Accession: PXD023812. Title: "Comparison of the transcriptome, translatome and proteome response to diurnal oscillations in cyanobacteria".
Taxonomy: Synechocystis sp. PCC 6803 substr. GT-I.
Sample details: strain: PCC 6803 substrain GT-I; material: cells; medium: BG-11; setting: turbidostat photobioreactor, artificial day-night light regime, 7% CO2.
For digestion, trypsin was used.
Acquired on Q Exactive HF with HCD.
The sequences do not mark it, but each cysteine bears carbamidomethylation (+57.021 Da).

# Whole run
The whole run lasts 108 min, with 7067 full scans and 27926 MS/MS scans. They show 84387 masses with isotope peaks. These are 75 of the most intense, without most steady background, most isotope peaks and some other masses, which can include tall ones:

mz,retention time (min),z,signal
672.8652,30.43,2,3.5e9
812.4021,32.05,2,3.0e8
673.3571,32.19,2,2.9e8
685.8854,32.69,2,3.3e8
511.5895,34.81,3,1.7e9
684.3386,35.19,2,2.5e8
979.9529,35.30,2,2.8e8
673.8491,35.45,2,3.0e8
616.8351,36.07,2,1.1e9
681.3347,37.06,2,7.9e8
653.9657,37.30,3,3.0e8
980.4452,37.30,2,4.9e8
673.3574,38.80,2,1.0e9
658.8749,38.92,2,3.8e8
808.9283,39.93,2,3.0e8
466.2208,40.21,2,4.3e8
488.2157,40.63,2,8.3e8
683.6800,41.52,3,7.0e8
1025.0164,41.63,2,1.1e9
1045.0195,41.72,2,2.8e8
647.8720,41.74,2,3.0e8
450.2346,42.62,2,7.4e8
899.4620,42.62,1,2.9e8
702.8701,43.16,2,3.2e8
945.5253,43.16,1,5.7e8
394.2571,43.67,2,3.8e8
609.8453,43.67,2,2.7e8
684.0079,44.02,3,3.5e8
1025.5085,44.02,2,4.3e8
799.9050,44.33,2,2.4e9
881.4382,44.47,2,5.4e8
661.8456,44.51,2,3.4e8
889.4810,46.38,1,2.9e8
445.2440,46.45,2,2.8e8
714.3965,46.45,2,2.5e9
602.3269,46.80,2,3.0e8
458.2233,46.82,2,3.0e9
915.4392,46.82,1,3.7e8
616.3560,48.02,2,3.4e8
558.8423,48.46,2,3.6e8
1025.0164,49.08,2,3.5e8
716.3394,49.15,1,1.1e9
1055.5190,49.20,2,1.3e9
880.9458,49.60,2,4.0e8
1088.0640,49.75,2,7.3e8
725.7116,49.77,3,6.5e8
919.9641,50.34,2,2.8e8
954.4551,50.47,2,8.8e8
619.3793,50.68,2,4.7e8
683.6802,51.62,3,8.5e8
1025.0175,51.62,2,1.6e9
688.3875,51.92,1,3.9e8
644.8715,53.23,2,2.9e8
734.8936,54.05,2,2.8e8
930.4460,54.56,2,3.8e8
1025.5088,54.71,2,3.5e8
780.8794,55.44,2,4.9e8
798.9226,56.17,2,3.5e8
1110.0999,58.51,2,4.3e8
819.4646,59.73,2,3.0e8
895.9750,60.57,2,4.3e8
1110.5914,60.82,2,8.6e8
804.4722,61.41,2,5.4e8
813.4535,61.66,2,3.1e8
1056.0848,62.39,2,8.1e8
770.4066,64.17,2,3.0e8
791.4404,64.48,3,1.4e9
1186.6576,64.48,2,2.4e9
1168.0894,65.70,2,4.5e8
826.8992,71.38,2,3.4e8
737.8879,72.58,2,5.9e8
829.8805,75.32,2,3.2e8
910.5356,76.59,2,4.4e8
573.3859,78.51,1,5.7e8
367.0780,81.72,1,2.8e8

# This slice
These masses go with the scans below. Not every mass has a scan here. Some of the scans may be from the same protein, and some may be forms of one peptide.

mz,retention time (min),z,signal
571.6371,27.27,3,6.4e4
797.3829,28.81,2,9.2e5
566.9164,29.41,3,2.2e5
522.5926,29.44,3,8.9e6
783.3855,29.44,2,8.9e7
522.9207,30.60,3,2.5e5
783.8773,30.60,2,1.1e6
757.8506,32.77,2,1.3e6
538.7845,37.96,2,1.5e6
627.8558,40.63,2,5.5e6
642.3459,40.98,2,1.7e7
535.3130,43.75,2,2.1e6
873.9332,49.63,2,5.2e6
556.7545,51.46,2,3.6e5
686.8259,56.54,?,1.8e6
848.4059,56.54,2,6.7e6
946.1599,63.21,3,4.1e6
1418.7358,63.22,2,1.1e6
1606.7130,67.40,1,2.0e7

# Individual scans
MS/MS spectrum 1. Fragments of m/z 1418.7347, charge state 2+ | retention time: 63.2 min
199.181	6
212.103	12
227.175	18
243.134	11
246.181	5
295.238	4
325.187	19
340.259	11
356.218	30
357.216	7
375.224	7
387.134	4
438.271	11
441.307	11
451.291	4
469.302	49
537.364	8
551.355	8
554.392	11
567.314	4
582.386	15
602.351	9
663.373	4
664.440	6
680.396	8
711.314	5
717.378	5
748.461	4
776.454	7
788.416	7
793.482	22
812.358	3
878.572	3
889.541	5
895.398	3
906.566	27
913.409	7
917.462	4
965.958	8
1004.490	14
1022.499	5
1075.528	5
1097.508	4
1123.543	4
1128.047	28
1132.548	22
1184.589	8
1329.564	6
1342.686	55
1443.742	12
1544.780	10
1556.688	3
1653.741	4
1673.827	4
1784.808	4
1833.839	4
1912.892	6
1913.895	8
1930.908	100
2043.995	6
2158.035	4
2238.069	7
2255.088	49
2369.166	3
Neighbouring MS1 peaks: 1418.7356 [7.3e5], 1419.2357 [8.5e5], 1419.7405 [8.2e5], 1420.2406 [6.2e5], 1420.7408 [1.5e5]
Interpretation: LLLELPNLPCETTPIGASEADNIEVK [almost certain]
From: Serine--tRNA ligase (serS, P73201)
Ions assigned: 246.181 (y2), 375.224 (y3), 602.351 (y5), 717.378 (y6), 788.416 (y7), 917.462 (y8), 1004.490 (y9), 1075.528 (y10), 1132.548 (y11), 1342.686 (y13), 1443.742 (y14), 1544.780 (y15), 1673.827 (y16), 1833.839 (y17), 1930.908 (y18), 965.958 (y18²⁺), 2043.995 (y19), 1022.499 (y19²⁺), 2158.035 (y20), 2255.088 (y21), 1128.047 (y21²⁺), 1184.589 (y22²⁺), 227.175 (b2), 340.259 (b3), 469.302 (b4), 582.386 (b5), 793.482 (b7), 906.566 (b8), 357.216 (y3-H2O), 1912.892 (y18-H2O), 1913.895 (y18-NH3), 2238.069 (y21-NH3), 451.291 (b4-H2O), 776.454 (b7-NH3), 889.541 (b8-NH3), 199.181 (a2), 441.307 (a4), 554.392 (a5), 878.572 (a8), 212.103 (internal PN), 243.134 (internal LE), 325.187 (internal LPN), 356.218 (internal LLE), 387.134 (internal PCE), 438.271 (internal LPNL), 711.314 (internal PNLPCE)

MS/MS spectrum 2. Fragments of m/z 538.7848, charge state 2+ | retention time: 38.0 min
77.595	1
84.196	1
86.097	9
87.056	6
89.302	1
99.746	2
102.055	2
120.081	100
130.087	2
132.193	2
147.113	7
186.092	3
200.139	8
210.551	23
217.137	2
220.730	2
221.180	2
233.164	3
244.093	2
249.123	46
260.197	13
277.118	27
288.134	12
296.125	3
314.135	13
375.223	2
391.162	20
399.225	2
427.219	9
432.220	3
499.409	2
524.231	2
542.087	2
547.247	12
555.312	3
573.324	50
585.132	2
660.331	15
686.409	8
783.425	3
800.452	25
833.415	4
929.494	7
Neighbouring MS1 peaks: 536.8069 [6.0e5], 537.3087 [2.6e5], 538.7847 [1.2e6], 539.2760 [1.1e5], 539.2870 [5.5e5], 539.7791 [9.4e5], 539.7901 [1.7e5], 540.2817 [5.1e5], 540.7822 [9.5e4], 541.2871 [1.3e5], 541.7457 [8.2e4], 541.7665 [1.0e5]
Interpretation: FENLPTDLK [almost certain]
From: Sll0614 protein (sll0614, Q79F24)
Ions assigned: 147.113 (y1), 260.197 (y2), 375.223 (y3), 573.324 (y5), 686.409 (y6), 800.452 (y7), 929.494 (y8), 277.118 (b2), 391.162 (b3), 130.087 (y1-NH3), 555.312 (y5-H2O), 783.425 (y7-NH3), 249.123 (a2), 244.093 (internal EN), 296.125 (internal PTD-H2O), 314.135 (internal PTD), 427.219 (internal LPTD), 86.097 (imm L/I), 87.056 (imm N), 102.055 (imm E), 120.081 (imm F)

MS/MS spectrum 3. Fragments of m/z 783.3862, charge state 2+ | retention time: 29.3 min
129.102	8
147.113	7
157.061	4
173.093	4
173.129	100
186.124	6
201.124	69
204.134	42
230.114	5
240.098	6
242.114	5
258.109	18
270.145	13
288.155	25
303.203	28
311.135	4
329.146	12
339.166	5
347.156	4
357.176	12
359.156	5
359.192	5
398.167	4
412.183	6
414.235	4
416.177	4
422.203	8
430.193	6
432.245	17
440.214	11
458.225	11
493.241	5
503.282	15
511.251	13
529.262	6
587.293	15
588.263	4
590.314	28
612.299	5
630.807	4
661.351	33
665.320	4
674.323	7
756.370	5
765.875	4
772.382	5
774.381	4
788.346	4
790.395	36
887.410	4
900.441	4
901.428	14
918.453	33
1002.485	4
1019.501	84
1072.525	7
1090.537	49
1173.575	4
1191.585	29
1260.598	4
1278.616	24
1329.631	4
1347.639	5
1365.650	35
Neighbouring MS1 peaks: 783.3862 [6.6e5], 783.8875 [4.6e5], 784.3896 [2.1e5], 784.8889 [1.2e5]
Interpretation: SLSSTATQEASAEVGK [almost certain]
From: Large ribosomal subunit protein uL18 (rplR, P73305)
Ions assigned: 147.113 (y1), 204.134 (y2), 303.203 (y3), 432.245 (y4), 503.282 (y5), 590.314 (y6), 661.351 (y7), 790.395 (y8), 918.453 (y9), 1019.501 (y10), 1090.537 (y11), 1191.585 (y12), 1278.616 (y13), 1365.650 (y14), 201.124 (b2), 288.155 (b3), 129.102 (y1-H2O), 186.124 (y2-H2O), 414.235 (y4-H2O), 772.382 (y8-H2O), 900.441 (y9-H2O), 901.428 (y9-NH3), 1072.525 (y11-H2O), 1173.575 (y12-H2O), 587.293 (y12-H2O²⁺), 1260.598 (y13-H2O), 630.807 (y13-H2O²⁺), 1347.639 (y14-H2O), 674.323 (y14-H2O²⁺), 270.145 (b3-H2O), 357.176 (b4-H2O), 458.225 (b5-H2O), 529.262 (b6-H2O), 887.410 (b9-H2O), 173.129 (a2), 774.381 (p-H2O²⁺), 173.093 (internal TA), 230.114 (internal TQ), 240.098 (internal QE-H2O), 258.109 (internal QE), 311.135 (internal QEA-H2O), 329.146 (internal QEA), 347.156 (internal SSTA), 359.156 (internal TQE), 416.177 (internal QEAS), 430.193 (internal ATQE)

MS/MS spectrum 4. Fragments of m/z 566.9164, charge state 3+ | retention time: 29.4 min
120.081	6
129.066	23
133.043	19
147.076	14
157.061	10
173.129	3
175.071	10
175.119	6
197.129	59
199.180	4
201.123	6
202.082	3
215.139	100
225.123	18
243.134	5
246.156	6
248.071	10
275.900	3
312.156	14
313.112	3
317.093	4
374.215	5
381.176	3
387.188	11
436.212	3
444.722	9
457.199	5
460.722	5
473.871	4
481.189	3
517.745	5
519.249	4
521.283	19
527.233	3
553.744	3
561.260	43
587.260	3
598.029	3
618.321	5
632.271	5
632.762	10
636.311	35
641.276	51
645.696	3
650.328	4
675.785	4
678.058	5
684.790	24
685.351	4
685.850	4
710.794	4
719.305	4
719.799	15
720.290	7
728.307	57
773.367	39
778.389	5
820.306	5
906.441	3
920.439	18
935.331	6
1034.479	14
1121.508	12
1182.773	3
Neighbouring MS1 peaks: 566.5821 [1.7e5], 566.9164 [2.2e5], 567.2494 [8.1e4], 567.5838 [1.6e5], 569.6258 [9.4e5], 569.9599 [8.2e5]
Interpretation: EISSCSNFHDFQAR via the M+1 peak [almost certain]
From: Serine--tRNA ligase (serS, P73201)
Ions assigned: 175.119 (y1), 246.156 (y2), 374.215 (y3), 521.283 (y4), 636.311 (y5), 773.367 (y6), 387.188 (y6²⁺), 920.439 (y7), 460.722 (y7²⁺), 1034.479 (y8), 517.745 (y8²⁺), 1121.508 (y9), 561.260 (y9²⁺), 641.276 (y10²⁺), 684.790 (y11²⁺), 728.307 (y12²⁺), 243.134 (b2), 632.271 (y10-H2O²⁺), 632.762 (y10-NH3²⁺), 675.785 (y11-H2O²⁺), 719.305 (y12-H2O²⁺), 719.799 (y12-NH3²⁺), 225.123 (b2-H2O), 312.156 (b3-H2O), 215.139 (a2), 147.076 (internal SS-CO), 157.061 (internal SS-H2O), 173.129 (internal IS-CO), 175.071 (internal SS), 201.123 (internal IS), 202.082 (internal SN), 248.071 (internal SC), 120.081 (imm F), 133.043 (imm C(cam))

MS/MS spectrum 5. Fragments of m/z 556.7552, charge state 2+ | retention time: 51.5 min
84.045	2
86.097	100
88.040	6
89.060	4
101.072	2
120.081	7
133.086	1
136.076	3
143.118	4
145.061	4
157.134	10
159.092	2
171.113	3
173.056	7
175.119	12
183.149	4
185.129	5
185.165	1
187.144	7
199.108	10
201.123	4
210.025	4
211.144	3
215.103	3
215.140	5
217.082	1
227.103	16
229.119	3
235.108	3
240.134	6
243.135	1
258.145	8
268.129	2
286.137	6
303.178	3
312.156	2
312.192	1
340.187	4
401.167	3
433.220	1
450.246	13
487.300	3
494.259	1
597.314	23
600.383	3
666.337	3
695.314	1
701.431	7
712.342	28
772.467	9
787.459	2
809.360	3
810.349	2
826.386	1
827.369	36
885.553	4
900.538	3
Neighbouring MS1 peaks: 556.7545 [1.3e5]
Interpretation: DGLDN[Deamidated]FFQR [almost certain]
From: Slr0645 protein (slr0645, Q55727)
Ions assigned: 175.119 (y1), 303.178 (y2), 450.246 (y3), 597.314 (y4), 712.342 (y5), 827.369 (y6), 173.056 (b2), 286.137 (b3), 401.167 (b4), 433.220 (y3-NH3), 695.314 (y5-NH3), 809.360 (y6-H2O), 810.349 (y6-NH3), 268.129 (b3-H2O), 88.040 (a1), 145.061 (a2), 258.145 (a3), 143.118 (internal GL-CO), 171.113 (internal GL), 201.123 (internal LD-CO), 229.119 (internal LD), 84.045 (imm Q-NH3), 86.097 (imm L/I), 101.072 (imm Q), 120.081 (imm F)

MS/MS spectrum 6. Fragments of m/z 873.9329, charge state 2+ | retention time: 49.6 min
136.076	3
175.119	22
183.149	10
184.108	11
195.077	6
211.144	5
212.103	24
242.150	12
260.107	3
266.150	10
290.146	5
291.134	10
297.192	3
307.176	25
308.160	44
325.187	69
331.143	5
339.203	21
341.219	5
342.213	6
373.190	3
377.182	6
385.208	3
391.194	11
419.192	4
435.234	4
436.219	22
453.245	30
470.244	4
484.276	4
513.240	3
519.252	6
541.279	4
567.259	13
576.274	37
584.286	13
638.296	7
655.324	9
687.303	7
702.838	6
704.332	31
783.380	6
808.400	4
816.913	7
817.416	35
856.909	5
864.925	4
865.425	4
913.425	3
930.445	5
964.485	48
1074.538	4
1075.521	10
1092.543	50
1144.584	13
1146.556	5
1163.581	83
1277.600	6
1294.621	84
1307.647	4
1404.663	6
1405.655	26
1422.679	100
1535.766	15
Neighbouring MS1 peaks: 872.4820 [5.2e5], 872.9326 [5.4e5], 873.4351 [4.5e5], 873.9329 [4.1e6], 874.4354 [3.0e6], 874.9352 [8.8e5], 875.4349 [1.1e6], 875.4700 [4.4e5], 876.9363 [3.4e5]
Interpretation: NPIQMAQFLQGQTDR [almost certain]
From: Isoaspartyl peptidase/L-asparaginase (sll0422, P74383)
Ions assigned: 175.119 (y1), 290.146 (y2), 391.194 (y3), 519.252 (y4), 576.274 (y5), 704.332 (y6), 817.416 (y7), 964.485 (y8), 1092.543 (y9), 1163.581 (y10), 1294.621 (y11), 1422.679 (y12), 1535.766 (y13), 816.913 (y14²⁺), 212.103 (b2), 325.187 (b3), 453.245 (b4), 584.286 (b5), 655.324 (b6), 783.380 (b7), 930.445 (b8), 687.303 (y6-NH3), 1074.538 (y9-H2O), 1075.521 (y9-NH3), 1146.556 (y10-NH3), 1277.600 (y11-NH3), 1404.663 (y12-H2O), 1405.655 (y12-NH3), 702.838 (y12-H2O²⁺), 808.400 (y14-NH3²⁺), 195.077 (b2-NH3), 307.176 (b3-H2O), 308.160 (b3-NH3), 435.234 (b4-H2O), 436.219 (b4-NH3), 567.259 (b5-NH3), 638.296 (b6-NH3), 913.425 (b8-NH3), 184.108 (a2), 297.192 (a3), 864.925 (p-H2O²⁺), 865.425 (p-NH3²⁺), 183.149 (internal PI-CO), 211.144 (internal PI), 242.150 (internal IQ), 260.107 (internal QM), 331.143 (internal QMA), 339.203 (internal PIQ), 373.190 (internal IQM), 470.244 (internal PIQM), 541.279 (internal PIQMA)

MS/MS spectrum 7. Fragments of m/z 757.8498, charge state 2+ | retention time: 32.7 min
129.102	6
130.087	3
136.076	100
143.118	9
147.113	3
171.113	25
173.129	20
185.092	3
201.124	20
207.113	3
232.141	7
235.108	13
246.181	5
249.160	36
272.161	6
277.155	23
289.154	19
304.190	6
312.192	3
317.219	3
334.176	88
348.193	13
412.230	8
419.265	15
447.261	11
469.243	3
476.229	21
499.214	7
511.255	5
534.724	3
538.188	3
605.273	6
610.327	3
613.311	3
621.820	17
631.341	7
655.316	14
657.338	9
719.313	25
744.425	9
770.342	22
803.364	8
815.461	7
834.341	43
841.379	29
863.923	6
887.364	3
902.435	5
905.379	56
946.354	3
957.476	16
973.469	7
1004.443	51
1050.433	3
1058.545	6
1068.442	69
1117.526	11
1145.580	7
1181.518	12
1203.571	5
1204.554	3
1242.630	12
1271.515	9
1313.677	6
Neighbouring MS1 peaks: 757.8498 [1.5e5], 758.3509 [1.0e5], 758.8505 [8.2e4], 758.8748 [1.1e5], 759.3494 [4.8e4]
Interpretation: VAYIYAN[Deamidated]NEPM[Oxidation]GR [almost certain]
From: Slr0645 protein (slr0645, Q55727)
Ions assigned: 232.141 (y2), 476.229 (y4), 605.273 (y5), 719.313 (y6), 834.341 (y7), 905.379 (y8), 1068.442 (y9), 534.724 (y9²⁺), 1181.518 (y10), 171.113 (b2), 334.176 (b3), 447.261 (b4), 610.327 (b5), 412.230 (y4-CH4SO), 655.316 (y6-CH4SO), 770.342 (y7-CH4SO), 841.379 (y8-CH4SO), 887.364 (y8-H2O), 1004.443 (y9-CH4SO), 1050.433 (y9-H2O), 1117.526 (y10-CH4SO), 143.118 (a2), 419.265 (a4), 207.113 (internal AY-CO), 235.108 (internal AY), 249.160 (internal YI-CO), 277.155 (internal YI), 348.193 (internal AYI), 511.255 (internal AYIY), 136.076 (imm Y)

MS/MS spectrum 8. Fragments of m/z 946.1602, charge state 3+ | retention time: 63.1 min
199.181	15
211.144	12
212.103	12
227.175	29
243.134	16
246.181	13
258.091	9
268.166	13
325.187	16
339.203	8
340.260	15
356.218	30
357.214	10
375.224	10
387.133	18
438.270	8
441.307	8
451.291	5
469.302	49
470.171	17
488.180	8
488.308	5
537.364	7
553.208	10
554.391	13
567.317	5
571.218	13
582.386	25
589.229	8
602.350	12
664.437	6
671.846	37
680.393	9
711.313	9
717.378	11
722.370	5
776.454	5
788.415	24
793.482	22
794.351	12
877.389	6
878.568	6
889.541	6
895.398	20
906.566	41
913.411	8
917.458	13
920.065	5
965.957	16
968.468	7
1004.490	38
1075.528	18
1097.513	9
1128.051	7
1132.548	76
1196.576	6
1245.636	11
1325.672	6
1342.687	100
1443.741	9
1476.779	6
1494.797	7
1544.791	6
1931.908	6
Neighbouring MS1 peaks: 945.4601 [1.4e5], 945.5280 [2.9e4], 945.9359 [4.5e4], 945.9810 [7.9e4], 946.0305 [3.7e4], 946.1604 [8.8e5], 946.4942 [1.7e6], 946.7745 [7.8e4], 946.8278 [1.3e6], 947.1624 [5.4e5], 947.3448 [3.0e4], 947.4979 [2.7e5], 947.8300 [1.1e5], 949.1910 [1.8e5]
The same neutral mass as scan 1, at another charge and at about the same time. The peaks in common include scan 1's y9, y10, y11, y13, y14, y15, y18²⁺ and y21²⁺.
Interpretation: LLLELPNLPCETTPIGASEADNIEVK [almost certain]
From: Serine--tRNA ligase (serS, P73201)
Ions assigned: 246.181 (y2), 375.224 (y3), 488.308 (y4), 602.350 (y5), 717.378 (y6), 788.415 (y7), 917.458 (y8), 1004.490 (y9), 1075.528 (y10), 1132.548 (y11), 1245.636 (y12), 1342.687 (y13), 671.846 (y13²⁺), 1443.741 (y14), 722.370 (y14²⁺), 1544.791 (y15), 965.957 (y18²⁺), 1128.051 (y21²⁺), 227.175 (b2), 340.260 (b3), 469.302 (b4), 582.386 (b5), 793.482 (b7), 906.566 (b8), 1494.797 (b13), 357.214 (y3-H2O), 451.291 (b4-H2O), 776.454 (b7-NH3), 889.541 (b8-NH3), 1476.779 (b13-H2O), 199.181 (a2), 441.307 (a4), 554.391 (a5), 878.568 (a8), 211.144 (internal LP), 212.103 (internal PN), 243.134 (internal LE), 258.091 (internal PC), 268.166 (internal PIG), 325.187 (internal LPN), 339.203 (internal PIGA), 356.218 (internal LLE), 387.133 (internal PCE), 438.270 (internal LPNL), 488.180 (internal PCET), 589.229 (internal PCETT), 711.313 (internal PNLPCE)

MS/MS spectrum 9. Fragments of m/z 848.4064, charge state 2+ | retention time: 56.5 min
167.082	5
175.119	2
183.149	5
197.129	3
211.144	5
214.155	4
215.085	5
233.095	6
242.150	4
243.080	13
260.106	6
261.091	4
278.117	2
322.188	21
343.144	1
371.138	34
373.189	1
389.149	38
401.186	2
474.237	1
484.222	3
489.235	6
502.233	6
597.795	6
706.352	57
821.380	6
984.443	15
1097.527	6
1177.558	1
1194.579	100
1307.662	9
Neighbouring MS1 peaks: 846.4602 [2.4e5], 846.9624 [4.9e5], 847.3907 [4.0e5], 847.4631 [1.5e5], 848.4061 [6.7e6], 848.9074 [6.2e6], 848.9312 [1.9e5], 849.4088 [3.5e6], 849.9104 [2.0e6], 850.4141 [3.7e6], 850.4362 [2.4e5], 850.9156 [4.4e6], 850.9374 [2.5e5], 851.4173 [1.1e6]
Interpretation: EMQLPIYDPATDFR [almost certain]
From: Isoaspartyl peptidase/L-asparaginase (sll0422, P74383)
Ions assigned: 175.119 (y1), 322.188 (y2), 706.352 (y6), 821.380 (y7), 984.443 (y8), 1097.527 (y9), 1194.579 (y10), 597.795 (y10²⁺), 1307.662 (y11), 261.091 (b2), 389.149 (b3), 502.233 (b4), 1177.558 (y10-NH3), 243.080 (b2-H2O), 371.138 (b3-H2O), 484.222 (b4-H2O), 233.095 (a2), 474.237 (a4), 183.149 (internal LP-CO), 211.144 (internal LP), 214.155 (internal QL-CO), 242.150 (internal QL), 260.106 (internal MQ), 373.189 (internal MQL), 489.235 (internal PIYD)

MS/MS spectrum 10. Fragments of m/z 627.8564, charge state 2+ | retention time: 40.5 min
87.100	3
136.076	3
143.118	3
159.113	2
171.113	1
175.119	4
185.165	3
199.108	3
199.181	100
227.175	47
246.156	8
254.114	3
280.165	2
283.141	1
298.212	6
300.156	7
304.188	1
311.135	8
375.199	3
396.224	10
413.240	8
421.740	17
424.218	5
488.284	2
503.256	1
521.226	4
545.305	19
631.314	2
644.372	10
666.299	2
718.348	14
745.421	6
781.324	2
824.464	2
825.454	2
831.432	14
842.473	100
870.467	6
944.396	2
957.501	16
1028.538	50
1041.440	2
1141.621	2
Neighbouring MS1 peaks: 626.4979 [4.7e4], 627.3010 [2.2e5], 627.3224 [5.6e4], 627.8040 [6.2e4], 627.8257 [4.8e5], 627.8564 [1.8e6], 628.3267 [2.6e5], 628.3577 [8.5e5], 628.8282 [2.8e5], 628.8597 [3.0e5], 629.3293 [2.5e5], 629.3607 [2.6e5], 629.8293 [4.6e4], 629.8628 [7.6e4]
Interpretation: LIADPTVGIEAR [almost certain]
From: Isoaspartyl peptidase/L-asparaginase (sll0422, P74383)
Ions assigned: 175.119 (y1), 246.156 (y2), 375.199 (y3), 488.284 (y4), 545.305 (y5), 644.372 (y6), 745.421 (y7), 842.473 (y8), 421.740 (y8²⁺), 957.501 (y9), 1028.538 (y10), 1141.621 (y11), 227.175 (b2), 298.212 (b3), 413.240 (b4), 824.464 (y8-H2O), 825.454 (y8-NH3), 199.181 (a2), 143.118 (internal GI-CO), 171.113 (internal GI), 199.108 (internal PT), 300.156 (internal IAD)

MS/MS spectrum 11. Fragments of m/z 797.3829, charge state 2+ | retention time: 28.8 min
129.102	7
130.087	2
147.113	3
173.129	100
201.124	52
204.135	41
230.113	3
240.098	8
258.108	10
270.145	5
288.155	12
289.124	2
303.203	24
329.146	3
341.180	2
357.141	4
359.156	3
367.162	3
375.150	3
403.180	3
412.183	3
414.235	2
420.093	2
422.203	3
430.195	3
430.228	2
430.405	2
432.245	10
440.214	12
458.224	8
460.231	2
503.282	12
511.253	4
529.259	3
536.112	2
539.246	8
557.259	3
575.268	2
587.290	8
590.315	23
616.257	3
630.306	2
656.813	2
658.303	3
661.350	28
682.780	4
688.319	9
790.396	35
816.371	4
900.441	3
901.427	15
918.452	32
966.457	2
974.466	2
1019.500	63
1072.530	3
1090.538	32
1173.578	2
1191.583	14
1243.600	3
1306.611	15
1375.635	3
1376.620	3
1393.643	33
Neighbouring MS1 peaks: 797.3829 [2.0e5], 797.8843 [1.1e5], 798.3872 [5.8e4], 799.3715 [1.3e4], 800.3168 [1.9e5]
Relative to scan 3, the neutral mass is about 27.99 Da heavier. Recurring here: that scan's y5, y6, y7, y8, y9, y10, y11 and y12. Moved by the same mass: that scan's y13 to 1306.611, y14 to 1393.643.
Interpretation: SLSS[Formyl]TATQEASAEVGK [highly likely]
From: Large ribosomal subunit protein uL18 (rplR, P73305)
Ions assigned: 147.113 (y1), 204.135 (y2), 303.203 (y3), 432.245 (y4), 503.282 (y5), 590.315 (y6), 661.350 (y7), 790.396 (y8), 918.452 (y9), 1019.500 (y10), 1090.538 (y11), 1191.583 (y12), 1306.611 (y13), 1393.643 (y14), 201.124 (b2), 288.155 (b3), 403.180 (b4), 575.268 (b6), 129.102 (y1-H2O), 130.087 (y1-NH3), 414.235 (y4-H2O), 900.441 (y9-H2O), 901.427 (y9-NH3), 1072.530 (y11-H2O), 1173.578 (y12-H2O), 587.290 (y12-H2O²⁺), 1375.635 (y14-H2O), 1376.620 (y14-NH3), 688.319 (y14-H2O²⁺), 270.145 (b3-H2O), 557.259 (b6-H2O), 658.303 (b7-H2O), 173.129 (a2), 230.113 (internal TQ), 240.098 (internal QE-H2O), 258.108 (internal QE), 329.146 (internal QEA), 359.156 (internal TQE), 375.150 (internal SS[Formyl]TA), 430.195 (internal ATQE)

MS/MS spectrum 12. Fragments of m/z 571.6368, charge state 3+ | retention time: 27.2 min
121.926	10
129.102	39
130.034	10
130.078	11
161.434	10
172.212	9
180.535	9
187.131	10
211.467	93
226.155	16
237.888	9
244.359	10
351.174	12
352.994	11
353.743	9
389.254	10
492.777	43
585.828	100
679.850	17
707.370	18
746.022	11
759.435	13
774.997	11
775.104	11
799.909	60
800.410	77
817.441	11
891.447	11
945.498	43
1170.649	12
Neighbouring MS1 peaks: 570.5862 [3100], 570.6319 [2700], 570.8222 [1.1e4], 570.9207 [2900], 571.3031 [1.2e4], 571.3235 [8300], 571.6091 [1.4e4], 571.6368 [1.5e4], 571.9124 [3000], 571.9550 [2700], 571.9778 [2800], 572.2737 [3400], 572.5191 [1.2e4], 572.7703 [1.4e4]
Interpretation: IGQGADPKGEEIQTLR via the M+1 peak [highly likely]
From: Serine--tRNA ligase (serS, P73201)
Ions assigned: 389.254 (y3), 759.435 (y6), 945.498 (y8), 1170.649 (y10), 585.828 (y10²⁺), 707.370 (y13²⁺), 799.909 (y15²⁺), 800.410 (y15²⁺ M+1)

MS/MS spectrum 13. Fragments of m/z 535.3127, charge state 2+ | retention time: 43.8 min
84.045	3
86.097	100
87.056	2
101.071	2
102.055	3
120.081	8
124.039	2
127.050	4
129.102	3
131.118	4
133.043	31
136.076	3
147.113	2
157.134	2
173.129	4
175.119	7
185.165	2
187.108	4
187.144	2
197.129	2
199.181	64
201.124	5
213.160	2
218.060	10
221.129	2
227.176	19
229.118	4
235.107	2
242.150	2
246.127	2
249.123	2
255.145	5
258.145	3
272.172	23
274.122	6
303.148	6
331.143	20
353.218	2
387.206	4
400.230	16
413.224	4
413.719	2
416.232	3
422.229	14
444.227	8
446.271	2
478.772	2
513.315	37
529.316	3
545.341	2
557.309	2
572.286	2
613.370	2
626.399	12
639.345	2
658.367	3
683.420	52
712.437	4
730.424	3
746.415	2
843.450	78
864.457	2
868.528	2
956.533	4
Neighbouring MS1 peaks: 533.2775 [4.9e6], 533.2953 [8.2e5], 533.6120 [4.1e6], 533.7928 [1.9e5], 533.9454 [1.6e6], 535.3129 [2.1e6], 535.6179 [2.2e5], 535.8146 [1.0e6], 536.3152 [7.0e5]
Interpretation: LLCGILQPR [almost certain]
From: Slr0990 protein (slr0990, P74515)
Ions assigned: 175.119 (y1), 272.172 (y2), 400.230 (y3), 513.315 (y4), 626.399 (y5), 683.420 (y6), 843.450 (y7), 422.229 (y7²⁺), 956.533 (y8), 478.772 (y8²⁺), 227.176 (b2), 387.206 (b3), 444.227 (b4), 557.309 (b5), 255.145 (y2-NH3), 413.719 (y7-NH3²⁺), 199.181 (a2), 416.232 (a4), 529.316 (a5), 218.060 (internal CG), 242.150 (internal LQ), 246.127 (internal LC-CO), 274.122 (internal LC), 331.143 (internal LCG), 84.045 (imm Q-NH3), 86.097 (imm L/I), 101.071 (imm Q), 133.043 (imm C(cam))

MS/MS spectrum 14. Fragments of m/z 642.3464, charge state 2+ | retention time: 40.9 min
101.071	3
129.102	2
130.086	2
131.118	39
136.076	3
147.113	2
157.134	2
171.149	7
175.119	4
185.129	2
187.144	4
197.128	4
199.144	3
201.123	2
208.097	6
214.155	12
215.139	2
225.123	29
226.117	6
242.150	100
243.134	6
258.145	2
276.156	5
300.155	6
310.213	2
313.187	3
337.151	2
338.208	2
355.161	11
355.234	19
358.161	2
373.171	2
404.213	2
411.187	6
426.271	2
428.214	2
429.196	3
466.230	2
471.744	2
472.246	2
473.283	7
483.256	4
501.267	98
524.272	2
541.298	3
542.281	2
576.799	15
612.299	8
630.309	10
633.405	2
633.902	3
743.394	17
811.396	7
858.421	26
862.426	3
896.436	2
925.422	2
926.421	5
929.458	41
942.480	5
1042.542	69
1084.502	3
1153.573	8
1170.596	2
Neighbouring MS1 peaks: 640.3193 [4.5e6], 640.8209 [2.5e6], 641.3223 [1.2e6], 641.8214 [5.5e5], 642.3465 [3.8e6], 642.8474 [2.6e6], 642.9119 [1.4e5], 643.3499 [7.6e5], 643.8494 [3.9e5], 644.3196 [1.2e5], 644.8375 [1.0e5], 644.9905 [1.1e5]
Interpretation: IQLADLEPQEK [almost certain]
From: Serine--tRNA ligase (serS, P73201)
Ions assigned: 147.113 (y1), 276.156 (y2), 404.213 (y3), 501.267 (y4), 630.309 (y5), 743.394 (y6), 858.421 (y7), 929.458 (y8), 1042.542 (y9), 1170.596 (y10), 242.150 (b2), 355.234 (b3), 426.271 (b4), 541.298 (b5), 129.102 (y1-H2O), 130.086 (y1-NH3), 258.145 (y2-H2O), 483.256 (y4-H2O), 612.299 (y5-H2O), 1153.573 (y10-NH3), 576.799 (y10-H2O²⁺), 225.123 (b2-NH3), 338.208 (b3-NH3), 524.272 (b5-NH3), 214.155 (a2), 157.134 (internal LA-CO), 185.129 (internal LA), 215.139 (internal LE-CO), 226.117 (internal PQ), 243.134 (internal LE), 300.155 (internal LAD), 313.187 (internal QLA), 337.151 (internal EPQ-H2O), 355.161 (internal EPQ), 358.161 (internal DLE), 428.214 (internal QLAD), 429.196 (internal ADLE), 101.071 (imm Q)

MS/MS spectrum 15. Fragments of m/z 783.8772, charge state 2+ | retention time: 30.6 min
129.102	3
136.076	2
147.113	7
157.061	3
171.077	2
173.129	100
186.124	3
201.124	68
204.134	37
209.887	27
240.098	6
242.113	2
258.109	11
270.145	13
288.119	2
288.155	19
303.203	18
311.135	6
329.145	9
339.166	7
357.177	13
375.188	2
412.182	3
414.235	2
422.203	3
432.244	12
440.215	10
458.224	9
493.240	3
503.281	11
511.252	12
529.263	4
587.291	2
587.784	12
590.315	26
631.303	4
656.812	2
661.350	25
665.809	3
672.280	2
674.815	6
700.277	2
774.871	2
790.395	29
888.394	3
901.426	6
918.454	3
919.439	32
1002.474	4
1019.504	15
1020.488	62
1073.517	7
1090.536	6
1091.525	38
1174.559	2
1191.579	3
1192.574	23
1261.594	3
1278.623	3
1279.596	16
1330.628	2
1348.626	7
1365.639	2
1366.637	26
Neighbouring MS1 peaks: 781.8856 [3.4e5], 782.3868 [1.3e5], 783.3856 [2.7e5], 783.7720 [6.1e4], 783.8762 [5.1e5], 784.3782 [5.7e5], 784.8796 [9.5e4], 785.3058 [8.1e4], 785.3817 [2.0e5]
Against scan 3, this peptide measures about 0.98 Da heavier. Shared peaks include that scan's y1, y2, y3, y4, y5, y6, y7 and y8. Moved by the same mass: that scan's y9 to 919.439, y10 to 1020.488, y11 to 1091.525, y12 to 1192.574, y13 to 1279.596.
Interpretation: SLSSTATQ[Deamidated]EASAEVGK [almost certain]
From: Large ribosomal subunit protein uL18 (rplR, P73305)
Ions assigned: 147.113 (y1), 204.134 (y2), 303.203 (y3), 432.244 (y4), 503.281 (y5), 590.315 (y6), 661.350 (y7), 790.395 (y8), 919.439 (y9), 1020.488 (y10), 1091.525 (y11), 1192.574 (y12), 1279.596 (y13), 1366.637 (y14), 201.124 (b2), 288.155 (b3), 375.188 (b4), 129.102 (y1-H2O), 186.124 (y2-H2O), 414.235 (y4-H2O), 901.426 (y9-H2O), 1002.474 (y10-H2O), 1073.517 (y11-H2O), 1174.559 (y12-H2O), 587.784 (y12-H2O²⁺), 1261.594 (y13-H2O), 631.303 (y13-H2O²⁺), 1348.626 (y14-H2O), 674.815 (y14-H2O²⁺), 270.145 (b3-H2O), 357.177 (b4-H2O), 458.224 (b5-H2O), 529.263 (b6-H2O), 888.394 (b9-H2O), 173.129 (a2), 774.871 (p-H2O²⁺), 288.119 (internal EAS)

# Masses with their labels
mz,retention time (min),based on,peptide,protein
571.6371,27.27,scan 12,IGQGADPKGEEIQTLR via the M+1 peak,serS
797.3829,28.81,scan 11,SLSS[Formyl]TATQEASAEVGK,rplR
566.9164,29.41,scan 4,EISSCSNFHDFQAR via the M+1 peak,serS
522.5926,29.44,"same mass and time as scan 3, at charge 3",SLSSTATQEASAEVGK,rplR
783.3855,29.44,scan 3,SLSSTATQEASAEVGK,rplR
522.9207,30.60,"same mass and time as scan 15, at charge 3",SLSSTATQ[Deamidated]EASAEVGK,rplR
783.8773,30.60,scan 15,SLSSTATQ[Deamidated]EASAEVGK,rplR
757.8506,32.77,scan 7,VAYIYAN[Deamidated]NEPM[Oxidation]GR,Slr0645 protein (Q55727)
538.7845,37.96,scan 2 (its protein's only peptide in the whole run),FENLPTDLK,Sll0614 protein (Q79F24) (rests on one peptide)
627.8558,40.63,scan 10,LIADPTVGIEAR,sll0422
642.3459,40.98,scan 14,IQLADLEPQEK,serS
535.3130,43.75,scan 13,LLCGILQPR,Slr0990 protein (P74515)
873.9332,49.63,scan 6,NPIQMAQFLQGQTDR,sll0422
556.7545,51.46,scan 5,DGLDN[Deamidated]FFQR,Slr0645 protein (Q55727)
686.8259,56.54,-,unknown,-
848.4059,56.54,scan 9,EMQLPIYDPATDFR,sll0422
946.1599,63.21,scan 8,LLLELPNLPCETTPIGASEADNIEVK,serS
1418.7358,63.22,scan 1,LLLELPNLPCETTPIGASEADNIEVK,serS
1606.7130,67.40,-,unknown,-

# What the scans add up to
- Scans 1, 4, 8, 12 and 14: 4 peptides of Serine--tRNA ligase (serS, P73201). These scans cover residues 64-79, 87-97, 106-131 and 356-369 of its 430 residues.
- Scans 5 and 7: 2 peptides of Slr0645 protein (slr0645, Q55727). These scans cover residues 76-88 and 97-105 of its 206 residues.
- Scans 6, 9 and 10: 3 peptides of Isoaspartyl peptidase/L-asparaginase (sll0422, P74383). These scans cover residues 100-114, 127-140 and 159-170 of its 329 residues.